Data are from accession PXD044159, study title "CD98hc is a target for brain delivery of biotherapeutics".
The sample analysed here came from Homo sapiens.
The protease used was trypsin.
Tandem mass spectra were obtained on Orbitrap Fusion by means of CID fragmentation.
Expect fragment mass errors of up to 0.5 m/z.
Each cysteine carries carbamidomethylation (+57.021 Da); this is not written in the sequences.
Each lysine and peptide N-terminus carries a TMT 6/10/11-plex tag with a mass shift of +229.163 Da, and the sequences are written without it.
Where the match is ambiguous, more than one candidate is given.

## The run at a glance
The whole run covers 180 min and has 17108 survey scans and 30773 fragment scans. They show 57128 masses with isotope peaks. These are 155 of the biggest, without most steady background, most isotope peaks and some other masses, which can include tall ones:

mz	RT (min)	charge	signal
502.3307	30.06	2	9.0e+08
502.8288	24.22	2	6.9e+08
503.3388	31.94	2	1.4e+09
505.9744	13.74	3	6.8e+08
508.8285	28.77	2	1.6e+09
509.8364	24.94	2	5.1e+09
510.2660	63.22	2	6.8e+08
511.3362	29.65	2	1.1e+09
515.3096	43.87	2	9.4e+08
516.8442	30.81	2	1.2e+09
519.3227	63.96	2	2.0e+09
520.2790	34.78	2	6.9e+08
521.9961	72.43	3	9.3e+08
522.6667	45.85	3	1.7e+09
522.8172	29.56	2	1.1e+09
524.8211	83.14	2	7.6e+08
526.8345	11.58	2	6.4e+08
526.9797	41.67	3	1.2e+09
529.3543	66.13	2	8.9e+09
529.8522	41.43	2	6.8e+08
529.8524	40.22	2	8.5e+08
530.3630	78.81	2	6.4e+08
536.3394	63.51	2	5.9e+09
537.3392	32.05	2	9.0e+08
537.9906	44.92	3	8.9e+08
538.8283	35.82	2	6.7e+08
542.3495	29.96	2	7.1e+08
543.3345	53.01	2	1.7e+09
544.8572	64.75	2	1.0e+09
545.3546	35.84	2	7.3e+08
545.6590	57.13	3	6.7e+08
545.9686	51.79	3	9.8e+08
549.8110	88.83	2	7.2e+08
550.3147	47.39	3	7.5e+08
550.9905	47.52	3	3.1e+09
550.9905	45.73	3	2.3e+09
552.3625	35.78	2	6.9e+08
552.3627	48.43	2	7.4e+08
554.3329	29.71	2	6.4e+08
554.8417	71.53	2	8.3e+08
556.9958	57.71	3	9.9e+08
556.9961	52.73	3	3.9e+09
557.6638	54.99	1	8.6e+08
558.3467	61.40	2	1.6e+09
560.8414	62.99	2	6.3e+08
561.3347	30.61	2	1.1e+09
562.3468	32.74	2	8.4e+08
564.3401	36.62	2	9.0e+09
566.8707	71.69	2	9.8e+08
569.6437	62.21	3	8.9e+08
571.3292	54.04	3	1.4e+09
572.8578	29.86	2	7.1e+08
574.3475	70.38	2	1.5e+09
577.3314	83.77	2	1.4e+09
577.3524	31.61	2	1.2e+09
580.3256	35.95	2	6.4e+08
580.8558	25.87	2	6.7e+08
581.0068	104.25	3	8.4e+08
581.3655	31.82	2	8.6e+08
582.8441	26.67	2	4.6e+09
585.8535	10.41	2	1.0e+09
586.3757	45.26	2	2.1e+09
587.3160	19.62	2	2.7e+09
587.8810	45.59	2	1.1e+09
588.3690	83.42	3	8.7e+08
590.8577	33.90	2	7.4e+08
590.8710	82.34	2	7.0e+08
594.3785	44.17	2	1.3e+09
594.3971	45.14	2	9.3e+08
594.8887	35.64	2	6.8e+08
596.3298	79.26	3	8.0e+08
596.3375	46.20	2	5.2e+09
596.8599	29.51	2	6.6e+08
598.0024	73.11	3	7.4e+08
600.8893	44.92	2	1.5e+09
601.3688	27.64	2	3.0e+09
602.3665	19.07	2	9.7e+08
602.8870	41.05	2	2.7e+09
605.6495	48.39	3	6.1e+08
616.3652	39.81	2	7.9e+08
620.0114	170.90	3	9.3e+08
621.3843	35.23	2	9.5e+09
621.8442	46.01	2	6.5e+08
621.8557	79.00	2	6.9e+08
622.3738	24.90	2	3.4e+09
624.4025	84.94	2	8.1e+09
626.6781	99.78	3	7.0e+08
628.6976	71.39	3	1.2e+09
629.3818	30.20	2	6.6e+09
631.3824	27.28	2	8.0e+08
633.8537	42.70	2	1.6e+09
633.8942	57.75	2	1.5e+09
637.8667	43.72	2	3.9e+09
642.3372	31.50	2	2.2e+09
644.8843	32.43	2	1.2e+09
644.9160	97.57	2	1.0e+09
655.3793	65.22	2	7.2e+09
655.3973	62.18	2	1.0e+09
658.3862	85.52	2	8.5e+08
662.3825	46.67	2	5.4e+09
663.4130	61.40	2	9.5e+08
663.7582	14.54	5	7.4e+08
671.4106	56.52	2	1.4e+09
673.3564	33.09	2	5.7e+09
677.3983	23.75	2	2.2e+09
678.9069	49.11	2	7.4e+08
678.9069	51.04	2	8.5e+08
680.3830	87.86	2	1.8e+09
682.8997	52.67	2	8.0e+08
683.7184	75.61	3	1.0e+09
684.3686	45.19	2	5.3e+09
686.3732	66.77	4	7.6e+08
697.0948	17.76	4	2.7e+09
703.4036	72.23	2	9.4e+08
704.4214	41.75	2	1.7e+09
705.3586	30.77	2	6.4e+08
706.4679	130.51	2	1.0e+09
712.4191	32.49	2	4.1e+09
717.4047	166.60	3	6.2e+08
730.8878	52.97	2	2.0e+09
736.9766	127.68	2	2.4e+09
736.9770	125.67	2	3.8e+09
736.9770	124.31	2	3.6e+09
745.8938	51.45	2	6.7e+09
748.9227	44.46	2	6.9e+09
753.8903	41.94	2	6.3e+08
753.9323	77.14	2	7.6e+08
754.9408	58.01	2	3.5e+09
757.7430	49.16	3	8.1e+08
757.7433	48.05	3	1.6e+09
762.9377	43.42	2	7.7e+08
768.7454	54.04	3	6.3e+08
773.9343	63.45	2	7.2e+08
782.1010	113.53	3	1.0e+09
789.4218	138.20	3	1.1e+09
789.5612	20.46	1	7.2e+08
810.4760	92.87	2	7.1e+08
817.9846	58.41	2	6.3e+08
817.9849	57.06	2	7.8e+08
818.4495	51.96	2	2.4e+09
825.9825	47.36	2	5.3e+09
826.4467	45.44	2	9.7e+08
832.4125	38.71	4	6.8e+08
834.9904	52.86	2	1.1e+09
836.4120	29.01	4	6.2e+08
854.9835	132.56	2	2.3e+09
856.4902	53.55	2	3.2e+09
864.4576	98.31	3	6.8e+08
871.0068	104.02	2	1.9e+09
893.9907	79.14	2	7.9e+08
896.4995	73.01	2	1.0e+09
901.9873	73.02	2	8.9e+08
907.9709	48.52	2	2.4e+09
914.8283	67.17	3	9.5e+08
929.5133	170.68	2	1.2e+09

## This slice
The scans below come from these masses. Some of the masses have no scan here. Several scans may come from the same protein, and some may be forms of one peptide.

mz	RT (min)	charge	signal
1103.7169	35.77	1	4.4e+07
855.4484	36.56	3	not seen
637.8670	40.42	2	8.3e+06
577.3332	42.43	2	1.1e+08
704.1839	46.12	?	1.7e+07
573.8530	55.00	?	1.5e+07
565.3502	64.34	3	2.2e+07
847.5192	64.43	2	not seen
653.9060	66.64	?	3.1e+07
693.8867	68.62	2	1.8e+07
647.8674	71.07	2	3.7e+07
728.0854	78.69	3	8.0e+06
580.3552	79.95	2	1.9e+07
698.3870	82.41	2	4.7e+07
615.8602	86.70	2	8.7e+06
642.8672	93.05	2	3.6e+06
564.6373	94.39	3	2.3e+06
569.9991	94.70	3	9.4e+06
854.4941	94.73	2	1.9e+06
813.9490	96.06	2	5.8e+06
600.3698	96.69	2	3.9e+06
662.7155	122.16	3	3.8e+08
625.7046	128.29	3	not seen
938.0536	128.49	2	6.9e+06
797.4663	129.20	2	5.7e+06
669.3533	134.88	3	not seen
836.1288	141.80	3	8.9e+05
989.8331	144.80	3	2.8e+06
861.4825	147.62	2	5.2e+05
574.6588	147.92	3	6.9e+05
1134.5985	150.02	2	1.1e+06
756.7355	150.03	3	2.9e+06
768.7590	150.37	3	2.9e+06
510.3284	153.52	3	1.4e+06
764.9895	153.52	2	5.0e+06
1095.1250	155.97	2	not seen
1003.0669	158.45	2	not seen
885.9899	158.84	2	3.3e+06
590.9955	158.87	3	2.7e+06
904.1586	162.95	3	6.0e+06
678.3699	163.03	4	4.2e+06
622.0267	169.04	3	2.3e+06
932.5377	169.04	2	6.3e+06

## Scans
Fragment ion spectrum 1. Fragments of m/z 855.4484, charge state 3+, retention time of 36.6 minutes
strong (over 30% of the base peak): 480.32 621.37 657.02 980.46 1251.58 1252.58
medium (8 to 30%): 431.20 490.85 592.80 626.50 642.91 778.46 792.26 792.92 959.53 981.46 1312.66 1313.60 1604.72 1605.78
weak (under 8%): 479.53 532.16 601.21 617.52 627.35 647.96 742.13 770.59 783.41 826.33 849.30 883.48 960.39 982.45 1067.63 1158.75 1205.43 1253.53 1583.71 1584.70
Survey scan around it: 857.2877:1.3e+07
Assignments: none made
Shortlist: unidentified

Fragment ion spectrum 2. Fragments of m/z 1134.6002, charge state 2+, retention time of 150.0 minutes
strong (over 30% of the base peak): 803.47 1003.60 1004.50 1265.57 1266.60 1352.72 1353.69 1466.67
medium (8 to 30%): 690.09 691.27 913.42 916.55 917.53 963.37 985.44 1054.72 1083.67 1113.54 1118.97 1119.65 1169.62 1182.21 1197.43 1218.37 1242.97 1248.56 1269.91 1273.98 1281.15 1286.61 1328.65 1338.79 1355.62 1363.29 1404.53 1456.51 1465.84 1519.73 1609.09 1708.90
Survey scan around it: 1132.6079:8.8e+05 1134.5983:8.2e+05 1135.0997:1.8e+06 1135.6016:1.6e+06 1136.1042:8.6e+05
Assignments:
y8: 913.42
y12: 1265.57
y13 +S: 1352.72
y14 +I: 1465.84
b5: 803.47
b6 +I: 916.55
b7 +S: 1003.60
b11: 1355.62
y12-NH3: 1248.56
b7-H2O: 985.44
b6 M+1: 917.53
Shortlist:
1. SPFEIISPPASPPEMVGQR [90%]
From: Microtubule-associated protein 1A (MAP1A, P78559)

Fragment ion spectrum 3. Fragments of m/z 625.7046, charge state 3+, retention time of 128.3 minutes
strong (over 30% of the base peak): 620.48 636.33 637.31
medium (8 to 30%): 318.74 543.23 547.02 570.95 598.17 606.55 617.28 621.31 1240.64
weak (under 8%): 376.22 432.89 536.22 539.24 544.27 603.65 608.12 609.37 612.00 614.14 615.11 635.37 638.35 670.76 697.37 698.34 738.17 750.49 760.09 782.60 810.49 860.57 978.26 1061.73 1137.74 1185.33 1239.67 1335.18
Assignments:
y1 +K: 376.22
y2 +Y: 539.24
y3 +P: 636.33
y3++: 318.74
b3 +LTV: 543.23
b5 +PG: 697.37
b6 +L: 810.49
b9++ +SEN: 570.95
b10 +V: 1239.67
b10++: 620.48
b12++ +PY: 750.49
y9-H2O++: 609.37
y3 M+1: 637.31
Shortlist:
1. LTVPGLSENVPYK [99%]
From: Integrin beta-4 (ITGB4, P16144)

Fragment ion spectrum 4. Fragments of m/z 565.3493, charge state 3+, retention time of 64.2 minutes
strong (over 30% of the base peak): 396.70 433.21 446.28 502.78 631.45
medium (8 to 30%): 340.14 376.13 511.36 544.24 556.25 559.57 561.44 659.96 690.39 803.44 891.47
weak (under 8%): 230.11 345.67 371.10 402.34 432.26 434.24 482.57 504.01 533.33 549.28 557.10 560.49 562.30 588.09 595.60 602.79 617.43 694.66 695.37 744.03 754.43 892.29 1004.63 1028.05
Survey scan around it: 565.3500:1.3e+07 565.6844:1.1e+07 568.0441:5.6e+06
Assignments:
y1 +K: 376.13
y2 +G: 433.21
y4 +QE: 690.39
y4++: 345.67
y5 +L: 803.44
y5++: 402.34
b4++: 340.14
b5++ +L: 396.70
b6 +V: 891.47
b6++: 446.28
b7 +L: 1004.63
b7++: 502.78
b9++ +QE: 631.45
b10++ +G: 659.96
y3-H2O: 544.24
b3-NH3: 549.28
y8-NH3++ or y8-H2O++: 556.25
prec-H2O+++: 559.57
y2 M+1: 434.24
b6 M+1: 892.29
Shortlist:
1. AHQILVLQEGK [99%]
From: Antigen peptide transporter 2 (TAP2, Q03519)

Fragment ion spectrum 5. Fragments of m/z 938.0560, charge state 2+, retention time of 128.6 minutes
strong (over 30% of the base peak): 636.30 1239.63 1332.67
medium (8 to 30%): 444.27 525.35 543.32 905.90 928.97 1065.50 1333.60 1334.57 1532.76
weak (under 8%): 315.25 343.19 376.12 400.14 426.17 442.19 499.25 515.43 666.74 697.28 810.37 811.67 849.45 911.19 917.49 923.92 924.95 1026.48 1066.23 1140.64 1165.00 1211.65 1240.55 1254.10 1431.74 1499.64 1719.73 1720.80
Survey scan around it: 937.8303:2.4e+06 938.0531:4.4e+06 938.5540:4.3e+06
Same neutral mass as scan 3, at another charge and at about the same time. Shared peaks include scan 3's b3, b5, b6, b10, y1 and y3.
Assignments:
y1 +K: 376.12
y3 +PY: 636.30
y5 +NV: 849.45
y7 +SE: 1065.50
y10 +PGL: 1332.67
y10++: 666.74
y11 +V: 1431.74
y12 +T: 1532.76
b1 +L: 343.19
b2 +T: 444.27
b3 +V: 543.32
b5 +PG: 697.28
b6 +L: 810.37
b8 +SE: 1026.48
b9 +N: 1140.64
b10 +V: 1239.63
b12 +PY: 1499.64
b2-H2O: 426.17
b3-H2O: 525.35
a1: 315.25
a3: 515.43
a10: 1211.65
prec-H2O++: 928.97
b10 M+1: 1240.55
y10 M+1: 1333.60
Shortlist:
1. LTVPGLSENVPYK [99%]
From: Integrin beta-4 (ITGB4, P16144)

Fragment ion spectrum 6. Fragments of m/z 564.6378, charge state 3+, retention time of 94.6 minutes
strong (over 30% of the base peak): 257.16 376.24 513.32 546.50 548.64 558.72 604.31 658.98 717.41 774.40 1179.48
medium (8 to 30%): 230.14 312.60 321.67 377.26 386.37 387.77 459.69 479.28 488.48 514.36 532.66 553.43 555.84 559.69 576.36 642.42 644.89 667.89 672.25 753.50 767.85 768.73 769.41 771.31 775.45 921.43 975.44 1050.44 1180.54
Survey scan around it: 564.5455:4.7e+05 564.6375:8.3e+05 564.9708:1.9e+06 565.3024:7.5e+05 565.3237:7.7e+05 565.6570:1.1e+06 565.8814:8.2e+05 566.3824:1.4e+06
Assignments:
y1 +K: 376.24
y2 +H: 513.32
y2++: 257.16
y3 +E: 642.42
y3++: 321.67
y4 +E: 771.31
y4++: 386.37
y5++ +F: 459.69
y6 +G: 975.44
y6++: 488.48
b3 +GWM: 604.31
b4 +I: 717.41
b5 +G: 774.40
b5++: 387.77
b6 +F: 921.43
b7 +E: 1050.44
b8 +E: 1179.48
b9++ +H: 658.98
y6-H2O++: 479.28
a3: 576.36
prec-H2O+++: 558.72
y1 M+1: 377.26
y2 M+1: 514.36
b5 M+1: 775.45
b8 M+1: 1180.54
Shortlist:
1. GWMIGFEEHK [99%]
From: Dysferlin (DYSF, O75923)

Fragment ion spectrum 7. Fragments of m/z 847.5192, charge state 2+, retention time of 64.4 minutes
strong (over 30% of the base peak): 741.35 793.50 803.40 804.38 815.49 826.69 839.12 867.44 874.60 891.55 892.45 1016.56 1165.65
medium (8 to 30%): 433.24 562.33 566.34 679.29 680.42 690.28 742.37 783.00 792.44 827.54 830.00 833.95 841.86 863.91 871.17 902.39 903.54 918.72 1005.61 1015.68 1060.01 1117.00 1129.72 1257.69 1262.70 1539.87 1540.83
Same neutral mass as scan 4, at another charge and at about the same time. The peaks in common include that scan's b6, y2, y4 and y5.
Assignments:
y2 +GK: 433.24
y3 +E: 562.33
y4 +Q: 690.28
y5 +L: 803.40
y6 +V: 902.39
y7 +L: 1015.68
b3 +AHQ: 566.34
b4 +I: 679.29
b5 +L: 792.44
b6 +V: 891.55
Shortlist:
1. AHQILVLQEGK [99%]
From: Antigen peptide transporter 2 (TAP2, Q03519)

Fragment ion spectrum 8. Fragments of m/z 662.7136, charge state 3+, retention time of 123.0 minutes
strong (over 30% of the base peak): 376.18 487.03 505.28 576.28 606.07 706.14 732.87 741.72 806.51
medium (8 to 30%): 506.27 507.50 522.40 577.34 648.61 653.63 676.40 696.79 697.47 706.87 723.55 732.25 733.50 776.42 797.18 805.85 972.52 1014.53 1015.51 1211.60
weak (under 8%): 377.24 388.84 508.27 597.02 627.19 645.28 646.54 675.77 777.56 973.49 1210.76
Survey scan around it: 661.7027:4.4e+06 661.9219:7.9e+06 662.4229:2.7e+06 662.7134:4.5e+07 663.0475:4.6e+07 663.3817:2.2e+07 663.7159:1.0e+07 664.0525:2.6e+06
Assignments:
y1 +K: 376.18
y2 +E: 505.28
y3 +A: 576.28
y5 +AE: 776.42
y5++: 388.84
b10: 1210.76
b10++: 606.07
b12++ +AE: 706.14
b13++ +A: 741.72
b10-H2O++: 597.02
b12-H2O++: 696.79
y1 M+1: 377.24
y2 M+1: 506.27
y3 M+1: 577.34
y5 M+1: 777.56
Shortlist:
1. EAQGLVGVQVAEAEK [75%]
2. FQSHIRVQGEAQK [15%]
The fragments do not clearly separate these candidates.

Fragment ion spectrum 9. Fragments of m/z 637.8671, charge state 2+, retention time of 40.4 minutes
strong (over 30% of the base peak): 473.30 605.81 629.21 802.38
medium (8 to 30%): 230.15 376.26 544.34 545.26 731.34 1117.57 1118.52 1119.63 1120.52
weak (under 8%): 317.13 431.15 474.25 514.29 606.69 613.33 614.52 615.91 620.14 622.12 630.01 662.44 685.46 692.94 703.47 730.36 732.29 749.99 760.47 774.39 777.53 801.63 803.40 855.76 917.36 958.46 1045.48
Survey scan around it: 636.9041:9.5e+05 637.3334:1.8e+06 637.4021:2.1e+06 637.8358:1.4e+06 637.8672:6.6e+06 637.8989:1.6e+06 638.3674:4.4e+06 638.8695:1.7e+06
Assignments:
y1 +K: 376.26
y2 +P: 473.30
y3 +A: 544.34
y4 +W: 730.36
y6 +NN: 958.46
b1 +S: 317.13
b2 +N: 431.15
b3 +N: 545.26
b4 +W: 731.34
b5 +A: 802.38
a5: 774.39
prec-H2O++: 629.21
y2 M+1: 474.25
b4 M+1: 732.29
b5 M+1: 803.40
Shortlist:
1. SNNWAPK [99%]
From: Protein unc-13 homolog B (UNC13B, O14795)

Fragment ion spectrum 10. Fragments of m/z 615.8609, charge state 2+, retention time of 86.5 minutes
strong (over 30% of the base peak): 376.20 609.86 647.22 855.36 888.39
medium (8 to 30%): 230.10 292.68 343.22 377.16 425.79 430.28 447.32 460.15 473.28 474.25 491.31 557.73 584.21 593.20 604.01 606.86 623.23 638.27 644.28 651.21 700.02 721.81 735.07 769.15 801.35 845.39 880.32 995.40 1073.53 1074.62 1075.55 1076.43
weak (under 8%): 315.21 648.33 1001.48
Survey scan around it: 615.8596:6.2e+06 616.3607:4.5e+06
Assignments: none made
Shortlist: not identified

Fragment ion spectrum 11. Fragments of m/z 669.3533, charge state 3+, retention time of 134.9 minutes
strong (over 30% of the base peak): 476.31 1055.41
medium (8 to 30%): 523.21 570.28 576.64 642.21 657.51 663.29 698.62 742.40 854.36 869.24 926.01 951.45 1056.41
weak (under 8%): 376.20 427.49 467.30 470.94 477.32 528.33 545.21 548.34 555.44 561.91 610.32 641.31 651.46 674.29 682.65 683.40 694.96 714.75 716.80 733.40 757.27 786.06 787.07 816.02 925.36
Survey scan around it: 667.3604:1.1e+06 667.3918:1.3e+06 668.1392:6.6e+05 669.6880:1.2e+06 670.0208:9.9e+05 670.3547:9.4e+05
Assignments:
y1 +K: 376.20
y2 +F: 523.21
y3 +S: 610.32
y4 +F: 757.27
y5 +P: 854.36
y6 +P: 951.45
y6++: 476.31
b3 +EPW: 642.21
b7: 1055.41
b7++: 528.33
b8++ +P: 576.64
b10++ +PF: 698.62
b11++ +S: 742.40
b11-H2O++: 733.40
prec-H2O+++: 663.29
b7 M+1: 1056.41
Shortlist:
1. EPWPNSDPPFSFK [99%]
From: Integrin beta-4 (ITGB4, P16144)

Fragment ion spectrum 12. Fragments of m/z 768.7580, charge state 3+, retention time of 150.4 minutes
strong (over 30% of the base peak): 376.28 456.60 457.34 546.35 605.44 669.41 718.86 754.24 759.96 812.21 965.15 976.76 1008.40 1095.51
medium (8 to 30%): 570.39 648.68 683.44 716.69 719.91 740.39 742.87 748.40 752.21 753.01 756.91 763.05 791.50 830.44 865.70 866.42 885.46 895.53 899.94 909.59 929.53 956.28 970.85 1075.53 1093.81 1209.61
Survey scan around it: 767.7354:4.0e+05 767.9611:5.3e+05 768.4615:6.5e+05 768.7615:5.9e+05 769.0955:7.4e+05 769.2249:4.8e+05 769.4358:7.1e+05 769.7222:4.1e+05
Assignments:
y1 +K: 376.28
y3 +GL: 546.35
y4 +H: 683.44
y6 +DS: 885.46
y9 +PNL: 1209.61
y9++: 605.44
b4: 748.40
b5 +F: 895.53
b6 +L: 1008.40
b7 +S: 1095.51
b15++: 965.15
prec-H2O+++: 763.05
Shortlist:
1. EEFLFLSPNLDSHGLK [99%]
From: Uncharacterized protein C3orf38 (C3orf38, Q5JPI3)

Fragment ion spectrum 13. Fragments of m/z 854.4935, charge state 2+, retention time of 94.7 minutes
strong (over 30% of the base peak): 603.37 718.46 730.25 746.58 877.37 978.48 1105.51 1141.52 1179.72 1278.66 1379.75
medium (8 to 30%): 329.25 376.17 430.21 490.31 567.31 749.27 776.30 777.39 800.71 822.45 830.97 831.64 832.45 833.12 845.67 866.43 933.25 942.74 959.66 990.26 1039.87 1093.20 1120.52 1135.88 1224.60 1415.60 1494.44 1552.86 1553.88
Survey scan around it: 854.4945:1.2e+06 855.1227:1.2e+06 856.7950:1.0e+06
Assignments:
y1 +K: 376.17
y2 +N: 490.31
y3 +L: 603.37
y4 +D: 718.46
y5 +I: 831.64
y6 +F: 978.48
y7 +Y: 1141.52
y8 +H: 1278.66
y9 +T: 1379.75
b1 +V: 329.25
b2 +T: 430.21
b3 +H: 567.31
b4 +Y: 730.25
b5 +F: 877.37
b7 +ID: 1105.51
prec-H2O++: 845.67
Shortlist:
1. VTHYFIDLNK [99%]
From: Phytanoyl-CoA hydroxylase-interacting protein (PHYHIP, Q92561)

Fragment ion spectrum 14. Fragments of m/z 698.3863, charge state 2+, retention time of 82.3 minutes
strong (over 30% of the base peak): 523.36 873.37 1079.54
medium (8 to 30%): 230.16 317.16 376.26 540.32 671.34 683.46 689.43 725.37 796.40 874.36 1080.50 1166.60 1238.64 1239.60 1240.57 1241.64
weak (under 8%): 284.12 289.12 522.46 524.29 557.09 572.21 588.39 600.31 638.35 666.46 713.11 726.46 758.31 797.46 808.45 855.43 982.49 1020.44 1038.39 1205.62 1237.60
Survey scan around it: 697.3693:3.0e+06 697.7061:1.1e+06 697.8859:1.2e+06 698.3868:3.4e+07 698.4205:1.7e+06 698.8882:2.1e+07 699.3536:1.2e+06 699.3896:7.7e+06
Assignments:
y1 +K: 376.26
y2 +F: 523.36
y3 +D: 638.35
y4 +S: 725.37
y5 +A: 796.40
y6 +W: 982.49
y7 +P: 1079.54
y7++: 540.32
b1 +S: 317.16
b3 +PW: 600.31
b4 +A: 671.34
b5 +S: 758.31
b6 +D: 873.37
b7 +F: 1020.44
b6-H2O: 855.43
a1: 289.12
a3: 572.21
prec-H2O++: 689.43
y2 M+1: 524.29
y4 M+1: 726.46
y5 M+1: 797.46
b6 M+1: 874.36
y7 M+1: 1080.50
Shortlist:
1. SPWASDFK [99%]
From: Microtubule-associated protein 1A (MAP1A, P78559)

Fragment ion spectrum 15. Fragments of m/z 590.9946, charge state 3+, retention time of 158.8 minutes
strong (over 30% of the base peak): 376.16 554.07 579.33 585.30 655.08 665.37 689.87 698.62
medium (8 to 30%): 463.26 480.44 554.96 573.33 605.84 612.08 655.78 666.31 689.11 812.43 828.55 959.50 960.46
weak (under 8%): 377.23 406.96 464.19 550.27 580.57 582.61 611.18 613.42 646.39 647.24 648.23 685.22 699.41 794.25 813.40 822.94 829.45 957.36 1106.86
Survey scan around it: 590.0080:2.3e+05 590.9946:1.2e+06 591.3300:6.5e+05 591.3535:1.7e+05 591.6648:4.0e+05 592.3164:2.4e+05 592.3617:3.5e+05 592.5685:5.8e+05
Assignments:
y1 +K: 376.16
y2 +S: 463.26
y3 +S: 550.27
y4 +D: 665.37
y5 +F: 812.43
b6: 828.55
b7 +M: 959.50
b7++: 480.44
b8++ +F: 554.07
b10++ +DS: 655.08
b11++ +S: 698.62
y4-H2O: 647.24
y4-NH3: 648.23
prec-H2O+++: 585.30
y1 M+1: 377.23
y2 M+1: 464.19
y4 M+1: 666.31
y5 M+1: 813.40
b6 M+1: 829.45
Shortlist:
1. VLGITDMFDSSK [99%]
From: Glia-derived nexin (SERPINE2, P07093)

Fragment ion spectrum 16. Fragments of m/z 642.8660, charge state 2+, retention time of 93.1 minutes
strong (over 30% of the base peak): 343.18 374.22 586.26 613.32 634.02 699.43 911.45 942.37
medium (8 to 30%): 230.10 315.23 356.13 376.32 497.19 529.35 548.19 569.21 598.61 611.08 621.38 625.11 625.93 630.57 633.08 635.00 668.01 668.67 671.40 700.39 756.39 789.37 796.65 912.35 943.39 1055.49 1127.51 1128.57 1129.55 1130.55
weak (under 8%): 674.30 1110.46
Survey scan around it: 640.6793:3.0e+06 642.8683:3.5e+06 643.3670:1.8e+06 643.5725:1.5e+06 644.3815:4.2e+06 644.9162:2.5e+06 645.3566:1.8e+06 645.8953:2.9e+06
Assignments:
y3 +QAR: 374.22
y5 +PD: 586.26
y7 +GI: 756.39
y8 +W: 942.37
b1 +L: 343.18
b2 +W: 529.35
b6: 911.45
b8 +QA: 1110.46
y3-H2O: 356.13
y5-NH3: 569.21
a1: 315.23
a4: 671.40
y6 or b4: 699.43
prec-H2O++: 634.02
b6 M+1: 912.35
y8 M+1: 943.39
Shortlist:
1. LWGIPDQAR [99%]
From: Cap-specific mRNA (nucleoside-2'-O-)-methyltransferase 1 (CMTR1, Q8N1G2)

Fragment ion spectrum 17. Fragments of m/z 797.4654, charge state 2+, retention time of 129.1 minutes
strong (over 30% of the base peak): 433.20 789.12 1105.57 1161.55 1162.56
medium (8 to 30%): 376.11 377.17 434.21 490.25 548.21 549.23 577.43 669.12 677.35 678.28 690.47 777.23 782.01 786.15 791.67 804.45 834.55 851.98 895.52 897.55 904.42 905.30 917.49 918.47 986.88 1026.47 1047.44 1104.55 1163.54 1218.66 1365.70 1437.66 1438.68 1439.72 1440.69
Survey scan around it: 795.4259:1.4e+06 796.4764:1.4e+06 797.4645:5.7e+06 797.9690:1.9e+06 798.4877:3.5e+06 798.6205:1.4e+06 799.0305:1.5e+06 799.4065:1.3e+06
Assignments:
y1 +K: 376.11
y2 +G: 433.20
y3 +D: 548.21
y4 +E: 677.35
y6 +NI: 904.42
y8 +SL: 1104.55
b1 +F: 377.17
b2 +I: 490.25
b3 +S: 577.43
b4 +L: 690.47
b5 +N: 804.45
b6 +I: 917.49
b8 +ED: 1161.55
b9 +G: 1218.66
y2 M+1: 434.21
Shortlist:
1. FISLNIEDGK [99%]
From: Laminin subunit alpha-3 (LAMA3, Q16787)

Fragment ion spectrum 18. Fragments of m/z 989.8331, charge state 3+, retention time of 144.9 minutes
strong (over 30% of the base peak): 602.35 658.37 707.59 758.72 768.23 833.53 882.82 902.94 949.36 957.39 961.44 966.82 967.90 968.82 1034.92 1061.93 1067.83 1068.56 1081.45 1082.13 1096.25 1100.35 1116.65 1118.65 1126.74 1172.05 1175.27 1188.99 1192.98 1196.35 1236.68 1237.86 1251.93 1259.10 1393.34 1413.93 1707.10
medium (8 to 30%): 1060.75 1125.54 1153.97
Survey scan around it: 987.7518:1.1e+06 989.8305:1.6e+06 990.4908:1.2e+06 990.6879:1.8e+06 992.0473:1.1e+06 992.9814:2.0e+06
Assignments:
y9: 833.53
y10 +Q: 961.44
b10++: 658.37
b12++ +VT: 758.72
b14++ +CE: 902.94
b17++ +MAQ: 1067.83
b19++ +GG: 1125.54
b20++ +G: 1153.97
Shortlist:
1. RPN(+0.98)GDIVGYLVTCEMAQGGGPATAFR [50%]
2. RPNGDIVGYLVTCEMAQGGGPATAFR via the M+1 peak [5%]
The extra dalton could be deamidation or an isotope peak.
From: Integrin beta-4 (ITGB4, P16144), if the peptide is right

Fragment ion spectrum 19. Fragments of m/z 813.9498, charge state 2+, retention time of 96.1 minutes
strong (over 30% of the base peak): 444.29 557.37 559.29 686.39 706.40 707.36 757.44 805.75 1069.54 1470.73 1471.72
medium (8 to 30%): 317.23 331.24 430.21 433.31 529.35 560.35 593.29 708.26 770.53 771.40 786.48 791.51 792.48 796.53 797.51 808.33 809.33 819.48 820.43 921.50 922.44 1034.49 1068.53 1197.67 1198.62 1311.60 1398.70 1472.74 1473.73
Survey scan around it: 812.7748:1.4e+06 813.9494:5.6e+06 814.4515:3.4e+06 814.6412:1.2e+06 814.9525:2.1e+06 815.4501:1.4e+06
Assignments:
y2 +GK: 433.31
y3 +C: 593.29
y4 +N: 707.36
y5 +T: 808.33
y6 +I: 921.50
y7 +F: 1068.53
y8 +E: 1197.67
b1 +S: 317.23
b2 +L: 430.21
b3 +E: 559.29
b4 +F: 706.40
b5 +I: 819.48
b7 +TN: 1034.49
prec-NH3++: 805.75
b3 M+1: 560.35
y4 M+1: 708.26
Shortlist:
1. SLEFITNCGK [99%]
From: Laminin subunit alpha-3 (LAMA3, Q16787)

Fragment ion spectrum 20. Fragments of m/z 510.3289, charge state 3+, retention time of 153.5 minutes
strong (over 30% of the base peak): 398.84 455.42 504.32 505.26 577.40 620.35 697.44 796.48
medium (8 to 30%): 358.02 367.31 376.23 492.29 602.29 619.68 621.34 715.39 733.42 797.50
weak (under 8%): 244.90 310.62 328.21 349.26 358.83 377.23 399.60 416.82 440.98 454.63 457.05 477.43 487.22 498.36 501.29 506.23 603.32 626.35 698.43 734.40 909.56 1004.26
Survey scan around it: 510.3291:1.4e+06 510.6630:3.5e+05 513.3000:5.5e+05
Assignments:
y1 +K: 376.23
y2 +E: 505.26
y3 +D: 620.35
y3++: 310.62
y4 +I: 733.42
y4++: 367.31
y5++ +V: 416.82
b4: 626.35
b5 +A: 697.44
b5++: 349.26
b6 +V: 796.48
b6++: 398.84
b7 +I: 909.56
b7++: 455.42
b9++ +DE: 577.40
y2-H2O: 487.22
y3-H2O: 602.29
y4-H2O: 715.39
prec-H2O+++: 504.32
y1 M+1: 377.23
y2 M+1: 506.23
y3 M+1: 621.34
b5 M+1: 698.43
y4 M+1: 734.40
b6 M+1: 797.50
Shortlist:
1. LVALAVIDEK [99%]
From: Protein disulfide-isomerase TMX3 (TMX3, Q96JJ7)

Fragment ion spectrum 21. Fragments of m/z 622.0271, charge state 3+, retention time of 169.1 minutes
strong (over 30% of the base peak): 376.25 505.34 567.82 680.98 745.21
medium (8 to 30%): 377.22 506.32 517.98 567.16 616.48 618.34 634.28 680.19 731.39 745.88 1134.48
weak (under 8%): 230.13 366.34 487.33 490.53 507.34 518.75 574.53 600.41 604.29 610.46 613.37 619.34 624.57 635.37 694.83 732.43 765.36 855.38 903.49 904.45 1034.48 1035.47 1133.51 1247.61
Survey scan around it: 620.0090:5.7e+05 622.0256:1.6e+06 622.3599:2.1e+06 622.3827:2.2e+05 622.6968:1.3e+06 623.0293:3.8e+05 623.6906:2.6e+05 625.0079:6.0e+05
Assignments:
y1 +K: 376.25
y2 +E: 505.34
y3 +L: 618.34
b4: 634.28
b7 +PGD: 903.49
b8 +M: 1034.48
b8++: 517.98
b11++ +VLL: 680.19
b12++ +E: 745.21
y2-H2O: 487.33
y3-H2O: 600.41
y12-H2O++: 765.36
b9++ or y8++: 567.16
y4 or b5: 731.39
y1 M+1: 377.22
y2 M+1: 506.32
y3 M+1: 619.34
b4 M+1: 635.37
Shortlist:
1. SFGLPGDMVLLEK [99%]
From: Laminin subunit alpha-3 (LAMA3, Q16787)

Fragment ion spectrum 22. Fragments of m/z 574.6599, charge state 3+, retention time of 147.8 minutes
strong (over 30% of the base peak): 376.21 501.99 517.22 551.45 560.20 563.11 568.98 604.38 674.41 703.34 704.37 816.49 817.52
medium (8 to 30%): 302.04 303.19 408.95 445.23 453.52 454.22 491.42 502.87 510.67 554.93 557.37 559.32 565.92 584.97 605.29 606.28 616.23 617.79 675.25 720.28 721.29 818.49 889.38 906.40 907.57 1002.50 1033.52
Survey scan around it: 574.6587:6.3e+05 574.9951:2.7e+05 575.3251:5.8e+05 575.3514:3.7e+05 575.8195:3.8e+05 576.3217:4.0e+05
Assignments:
y1 +K: 376.21
y3 +ND: 605.29
y4 +D: 720.28
y5 +W: 906.40
y5++: 454.22
y6++ +I: 510.67
b4: 703.34
b5 +I: 816.49
b5++: 408.95
b6 +W: 1002.50
b6++: 501.99
b7++ +D: 559.32
b8++ +N: 616.23
y5-NH3: 889.38
b3-H2O: 557.37
prec-H2O+++: 568.98
Shortlist:
1. VVFQIWDNDK [99%]
From: Dysferlin (DYSF, O75923)

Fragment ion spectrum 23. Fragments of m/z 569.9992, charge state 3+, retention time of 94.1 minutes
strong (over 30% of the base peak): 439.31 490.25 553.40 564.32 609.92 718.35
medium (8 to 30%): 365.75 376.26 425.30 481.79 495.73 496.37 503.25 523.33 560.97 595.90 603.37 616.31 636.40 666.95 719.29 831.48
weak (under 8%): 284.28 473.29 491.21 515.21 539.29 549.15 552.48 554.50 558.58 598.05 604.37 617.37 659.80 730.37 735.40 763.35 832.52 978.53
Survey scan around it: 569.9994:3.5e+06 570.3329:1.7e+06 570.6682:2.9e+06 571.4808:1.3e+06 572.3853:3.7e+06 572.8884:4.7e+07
Same neutral mass as scan 13, in a different charge state. The peaks in common include scan 13's b4, y1, y2, y3, y4, y5 and y6.
Assignments:
y1 +K: 376.26
y2 +N: 490.25
y3 +L: 603.37
y4 +D: 718.35
y5 +I: 831.48
y6 +F: 978.53
b3++ +VTH: 284.28
b4 +Y: 730.37
b4++: 365.75
b5++ +F: 439.31
b6++ +I: 495.73
b7++ +D: 553.40
b8++ +L: 609.92
b9++ +N: 666.95
y2-NH3: 473.29
a3: 539.29
prec-H2O+++: 564.32
y2 M+1: 491.21
y3 M+1: 604.37
y4 M+1: 719.29
y5 M+1: 832.52
Shortlist:
1. VTHYFIDLNK [99%]
From: Phytanoyl-CoA hydroxylase-interacting protein (PHYHIP, Q92561)

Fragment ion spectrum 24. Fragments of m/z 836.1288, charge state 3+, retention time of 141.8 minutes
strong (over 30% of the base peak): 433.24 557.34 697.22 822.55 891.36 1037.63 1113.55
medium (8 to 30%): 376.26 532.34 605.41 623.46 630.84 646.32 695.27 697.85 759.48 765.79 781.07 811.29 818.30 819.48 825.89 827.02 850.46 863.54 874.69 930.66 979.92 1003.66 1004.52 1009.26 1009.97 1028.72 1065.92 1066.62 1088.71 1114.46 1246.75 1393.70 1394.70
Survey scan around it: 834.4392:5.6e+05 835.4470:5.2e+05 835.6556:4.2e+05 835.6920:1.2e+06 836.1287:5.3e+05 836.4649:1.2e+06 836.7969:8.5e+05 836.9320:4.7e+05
Assignments:
y1 +K: 376.26
y2 +G: 433.24
y3 +V: 532.34
y4 +N: 646.32
y5 +L: 759.48
y8 +PQE: 1113.55
y8++: 557.34
y9++ +F: 630.84
b4: 695.27
b6 +PV: 891.36
b7 +L: 1004.52
b9 +NQ: 1246.75
b10 +F: 1393.70
b10++: 697.22
b13++ +PQE: 874.69
b16++ +LNV: 1037.63
b17++ +G: 1065.92
b16-H2O++: 1028.72
y8 M+1: 1114.46
b10 M+1: 1394.70
Shortlist:
1. NSYTPVLNQFPQELNVGK [99%]
From: Protein unc-13 homolog B (UNC13B, O14795)

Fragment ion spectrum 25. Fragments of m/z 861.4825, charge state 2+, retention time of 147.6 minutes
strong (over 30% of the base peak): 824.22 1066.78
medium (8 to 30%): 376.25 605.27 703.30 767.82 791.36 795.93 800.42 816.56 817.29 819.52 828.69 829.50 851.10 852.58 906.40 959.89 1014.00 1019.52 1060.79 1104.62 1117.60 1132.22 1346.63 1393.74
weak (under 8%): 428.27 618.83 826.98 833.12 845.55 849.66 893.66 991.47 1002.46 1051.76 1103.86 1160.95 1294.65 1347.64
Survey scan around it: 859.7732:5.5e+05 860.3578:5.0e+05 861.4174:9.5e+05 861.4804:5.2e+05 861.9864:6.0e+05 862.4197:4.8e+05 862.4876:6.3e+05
The same neutral mass as scan 22, in a different charge state and at about the same time. The peaks in common include that scan's b5, y1, y3 and y5.
Assignments:
y1 +K: 376.25
y3 +ND: 605.27
y5 +WD: 906.40
y6 +I: 1019.52
y8 +FQ: 1294.65
y9 +V: 1393.74
b2 +VV: 428.27
b5 +FQI: 816.56
b7 +WD: 1117.60
b9 +ND: 1346.63
y4-NH3 or b4: 703.30
prec-H2O++: 852.58
b9 M+1: 1347.64
Shortlist:
1. VVFQIWDNDK [99%]
From: Dysferlin (DYSF, O75923)

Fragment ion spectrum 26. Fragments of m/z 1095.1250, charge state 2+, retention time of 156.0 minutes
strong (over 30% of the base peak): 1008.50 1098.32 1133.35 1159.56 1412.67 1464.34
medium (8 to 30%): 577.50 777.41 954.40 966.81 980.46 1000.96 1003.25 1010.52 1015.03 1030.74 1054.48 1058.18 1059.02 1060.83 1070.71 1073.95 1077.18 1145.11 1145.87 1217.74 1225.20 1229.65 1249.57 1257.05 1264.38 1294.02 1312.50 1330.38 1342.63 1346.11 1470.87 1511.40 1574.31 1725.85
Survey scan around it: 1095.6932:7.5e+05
Assignments:
y9: 1249.57
y10 +Y: 1412.67
y13 +LSL: 1725.85
b3 +YAL: 577.50
b5 +SL: 777.41
Shortlist:
1. YALSLYTQTTDTLIK [90%]
From: Protein unc-13 homolog B (UNC13B, O14795)

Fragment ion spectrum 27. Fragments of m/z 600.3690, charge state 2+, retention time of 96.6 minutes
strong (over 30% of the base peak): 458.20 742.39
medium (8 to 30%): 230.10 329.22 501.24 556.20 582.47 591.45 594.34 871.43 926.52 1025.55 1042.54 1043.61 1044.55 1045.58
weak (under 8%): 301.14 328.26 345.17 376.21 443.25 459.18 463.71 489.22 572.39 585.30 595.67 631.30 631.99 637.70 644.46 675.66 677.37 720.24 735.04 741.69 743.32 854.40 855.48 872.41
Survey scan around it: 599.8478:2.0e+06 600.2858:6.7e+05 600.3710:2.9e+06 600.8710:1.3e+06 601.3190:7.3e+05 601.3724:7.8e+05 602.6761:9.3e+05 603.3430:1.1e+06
Assignments:
y3 +AVR: 345.17
y4 +L: 458.20
y4++: 230.10
y6 +AD: 644.46
y8 +NI: 871.43
b1 +V: 329.22
b2 +N: 443.25
b5 +IAD: 742.39
b6 +L: 855.48
b7 +A: 926.52
b8 +V: 1025.55
y3-NH3: 328.26
y8-NH3: 854.40
a1: 301.14
b3 or y5-NH3: 556.20
prec-H2O++: 591.45
y4 M+1: 459.18
b5 M+1: 743.32
y8 M+1: 872.41
Shortlist:
1. VNIADLAVR [99%]
From: Contactin-associated protein 1 (CNTNAP1, P78357)

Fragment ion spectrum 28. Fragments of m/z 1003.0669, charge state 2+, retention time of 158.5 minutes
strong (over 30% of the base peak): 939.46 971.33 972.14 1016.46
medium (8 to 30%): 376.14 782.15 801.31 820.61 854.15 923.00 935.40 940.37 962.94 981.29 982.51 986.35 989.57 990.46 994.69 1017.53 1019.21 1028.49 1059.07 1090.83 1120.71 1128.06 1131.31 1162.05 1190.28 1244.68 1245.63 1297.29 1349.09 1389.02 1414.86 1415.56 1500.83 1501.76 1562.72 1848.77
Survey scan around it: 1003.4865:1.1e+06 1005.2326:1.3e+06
Assignments:
y1 +K: 376.14
y4 +WEE: 820.61
y6 +PV: 1016.46
y10: 1414.86
b7: 989.57
b11: 1500.83
y6 M+1: 1017.53
Shortlist:
1. TIFGNLNPVWEEK [90%]
From: Protein unc-13 homolog B (UNC13B, O14795)

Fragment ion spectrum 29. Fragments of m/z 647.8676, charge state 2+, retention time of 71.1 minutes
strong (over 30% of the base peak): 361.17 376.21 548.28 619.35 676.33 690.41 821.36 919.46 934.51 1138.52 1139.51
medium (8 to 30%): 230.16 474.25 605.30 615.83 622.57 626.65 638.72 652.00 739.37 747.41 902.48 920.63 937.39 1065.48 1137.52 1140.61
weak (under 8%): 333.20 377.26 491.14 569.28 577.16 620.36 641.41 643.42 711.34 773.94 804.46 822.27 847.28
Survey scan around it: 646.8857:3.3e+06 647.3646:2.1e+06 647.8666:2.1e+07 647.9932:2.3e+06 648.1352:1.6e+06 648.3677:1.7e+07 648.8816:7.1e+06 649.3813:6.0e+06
Assignments:
y1 +K: 376.21
y2 +D: 491.14
y3 +G: 548.28
y4 +A: 619.35
y5 +A: 690.41
y6 +M: 821.36
y7 +L: 934.51
b1 +M: 361.17
b2 +L: 474.25
b3 +M: 605.30
b4 +A: 676.33
b5 +A: 747.41
b7 +GD: 919.46
a1: 333.20
prec-H2O++: 638.72
y1 M+1: 377.26
y4 M+1: 620.36
y6 M+1: 822.27
b7 M+1: 920.63
Shortlist:
1. MLMAAGDK [99%]
From: Parvalbumin alpha (PVALB, P20472)

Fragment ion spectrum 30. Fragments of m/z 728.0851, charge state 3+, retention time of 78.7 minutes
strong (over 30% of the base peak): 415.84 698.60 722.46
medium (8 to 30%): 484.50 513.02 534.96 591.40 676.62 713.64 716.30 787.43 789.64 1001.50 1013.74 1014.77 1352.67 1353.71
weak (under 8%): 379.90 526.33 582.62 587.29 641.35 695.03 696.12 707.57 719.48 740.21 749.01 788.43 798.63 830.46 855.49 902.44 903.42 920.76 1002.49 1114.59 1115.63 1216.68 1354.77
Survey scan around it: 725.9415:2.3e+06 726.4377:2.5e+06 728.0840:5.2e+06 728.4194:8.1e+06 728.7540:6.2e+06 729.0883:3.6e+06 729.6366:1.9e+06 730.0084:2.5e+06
Assignments:
y5: 587.29
y7 +TV: 787.43
y8 +D: 902.44
y9 +V: 1001.50
y10 +I: 1114.59
y12 +HT: 1352.67
y12++: 676.62
b3 +KQD: 830.46
b3++: 415.84
b4++ +H: 484.50
b5++ +T: 534.96
b6++ +I: 591.40
b7++ +V: 641.35
b8++ +D: 698.60
b9++ +T: 749.01
b11++ +VL: 855.49
b12++ +M: 920.76
b10-H2O++ or y14-H2O++: 789.64
prec-H2O+++: 722.46
y7 M+1: 788.43
y9 M+1: 1002.49
y10 M+1: 1115.63
Shortlist:
1. KQDHTIVDTVLMAPR [99%]
From: Integrin beta-4 (ITGB4, P16144)

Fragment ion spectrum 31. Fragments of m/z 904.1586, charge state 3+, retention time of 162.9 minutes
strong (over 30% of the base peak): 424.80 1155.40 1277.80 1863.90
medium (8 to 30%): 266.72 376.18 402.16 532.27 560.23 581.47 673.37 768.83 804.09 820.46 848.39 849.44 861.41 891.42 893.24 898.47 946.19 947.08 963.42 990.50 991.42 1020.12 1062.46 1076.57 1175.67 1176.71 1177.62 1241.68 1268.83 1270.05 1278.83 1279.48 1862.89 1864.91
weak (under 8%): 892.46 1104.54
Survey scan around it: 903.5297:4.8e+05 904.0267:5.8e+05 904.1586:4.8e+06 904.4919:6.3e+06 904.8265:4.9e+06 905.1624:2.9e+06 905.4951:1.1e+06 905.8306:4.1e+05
Assignments:
y1 +K: 376.18
y2++ +R: 266.72
y6: 848.39
y6++: 424.80
y7 +D: 963.42
y8 +V: 1062.46
y9 +L: 1175.67
y13++: 804.09
y14++ +N: 861.41
y16++ +AV: 946.19
y20++: 1155.40
b2 +GD: 402.16
b4 +SA: 560.23
b5 +L: 673.37
b6 +F: 820.46
b7 +A: 891.42
b8 +V: 990.50
b9 +N: 1104.54
b10++ +G: 581.47
b13++ +FNI: 768.83
b16 +LVD: 1862.89
y2 or a4: 532.27
a9 or y18++: 1076.57
prec-H2O+++: 898.47
y6 M+1: 849.44
b7 M+1: 892.46
b8 M+1: 991.42
y9 M+1: 1176.71
Shortlist:
1. GDSALFAVNGFNILVDGGSDRK [99%]
From: Microtubule-associated protein 1A (MAP1A, P78559)

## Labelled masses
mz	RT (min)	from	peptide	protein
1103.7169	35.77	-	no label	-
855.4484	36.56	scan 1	no label	-
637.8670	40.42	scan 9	SNNWAPK	UNC13B
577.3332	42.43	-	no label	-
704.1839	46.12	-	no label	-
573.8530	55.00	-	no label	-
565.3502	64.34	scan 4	AHQILVLQEGK	TAP2
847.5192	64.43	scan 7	AHQILVLQEGK	TAP2
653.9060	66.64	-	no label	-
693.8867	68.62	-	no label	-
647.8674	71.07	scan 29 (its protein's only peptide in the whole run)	MLMAAGDK	PVALB (rests on one peptide)
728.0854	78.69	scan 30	KQDHTIVDTVLMAPR	ITGB4
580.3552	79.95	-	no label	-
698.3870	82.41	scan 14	SPWASDFK	MAP1A
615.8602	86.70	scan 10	no label	-
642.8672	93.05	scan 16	LWGIPDQAR	CMTR1
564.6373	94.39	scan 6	GWMIGFEEHK	DYSF
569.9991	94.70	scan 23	VTHYFIDLNK	PHYHIP
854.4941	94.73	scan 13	VTHYFIDLNK	PHYHIP
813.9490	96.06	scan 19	SLEFITNCGK	LAMA3
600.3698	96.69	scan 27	VNIADLAVR	CNTNAP1
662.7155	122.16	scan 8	EAQGLVGVQVAEAEK (uncertain)	-
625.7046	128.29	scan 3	LTVPGLSENVPYK	ITGB4
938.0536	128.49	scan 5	LTVPGLSENVPYK	ITGB4
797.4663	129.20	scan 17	FISLNIEDGK	LAMA3
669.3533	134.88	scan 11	EPWPNSDPPFSFK	ITGB4
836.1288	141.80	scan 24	NSYTPVLNQFPQELNVGK	UNC13B
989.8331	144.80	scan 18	RPN(+0.98)GDIVGYLVTCEMAQGGGPATAFR (uncertain)	ITGB4, if the peptide is right
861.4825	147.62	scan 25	VVFQIWDNDK	DYSF
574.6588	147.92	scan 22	VVFQIWDNDK	DYSF
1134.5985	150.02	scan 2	SPFEIISPPASPPEMVGQR	MAP1A
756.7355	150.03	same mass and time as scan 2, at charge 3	SPFEIISPPASPPEMVGQR	MAP1A
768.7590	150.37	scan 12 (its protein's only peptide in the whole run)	EEFLFLSPNLDSHGLK	C3orf38 (rests on one peptide)
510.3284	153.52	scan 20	LVALAVIDEK	TMX3
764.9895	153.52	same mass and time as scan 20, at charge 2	LVALAVIDEK	TMX3
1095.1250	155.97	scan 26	YALSLYTQTTDTLIK	UNC13B
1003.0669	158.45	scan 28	TIFGNLNPVWEEK	UNC13B
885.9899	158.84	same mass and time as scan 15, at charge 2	VLGITDMFDSSK	SERPINE2
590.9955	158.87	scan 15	VLGITDMFDSSK	SERPINE2
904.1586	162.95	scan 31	GDSALFAVNGFNILVDGGSDRK	MAP1A
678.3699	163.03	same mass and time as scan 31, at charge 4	GDSALFAVNGFNILVDGGSDRK	MAP1A
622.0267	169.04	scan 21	SFGLPGDMVLLEK	LAMA3
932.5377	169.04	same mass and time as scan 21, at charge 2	SFGLPGDMVLLEK	LAMA3

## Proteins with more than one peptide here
- Scans 2, 14 and 31: 3 peptides of Microtubule-associated protein 1A (MAP1A, P78559). These scans cover residues 48-69, 1749-1756 and 1791-1809 of its 2803 residues.
- Scans 3, 5, 11 and 30: 3 peptides of Integrin beta-4 (ITGB4, P16144). These scans cover residues 192-204, 878-892 and 1701-1713 of its 1822 residues. Scan 18 may belong here too.
- Scans 6, 22 and 25: 2 peptides of Dysferlin (DYSF, O75923). These scans cover residues 1842-1851 and 1906-1915 of its 2080 residues.
- Scans 9, 24, 26 and 28: 4 peptides of Protein unc-13 homolog B (UNC13B, O14795). These scans cover residues 638-650, 984-1001, 1389-1403 and 1484-1490 of its 1591 residues.
- Scans 17, 19 and 21: 3 peptides of Laminin subunit alpha-3 (LAMA3, Q16787). These scans cover residues 1225-1234, 1542-1554 and 2644-2653 of its 3333 residues.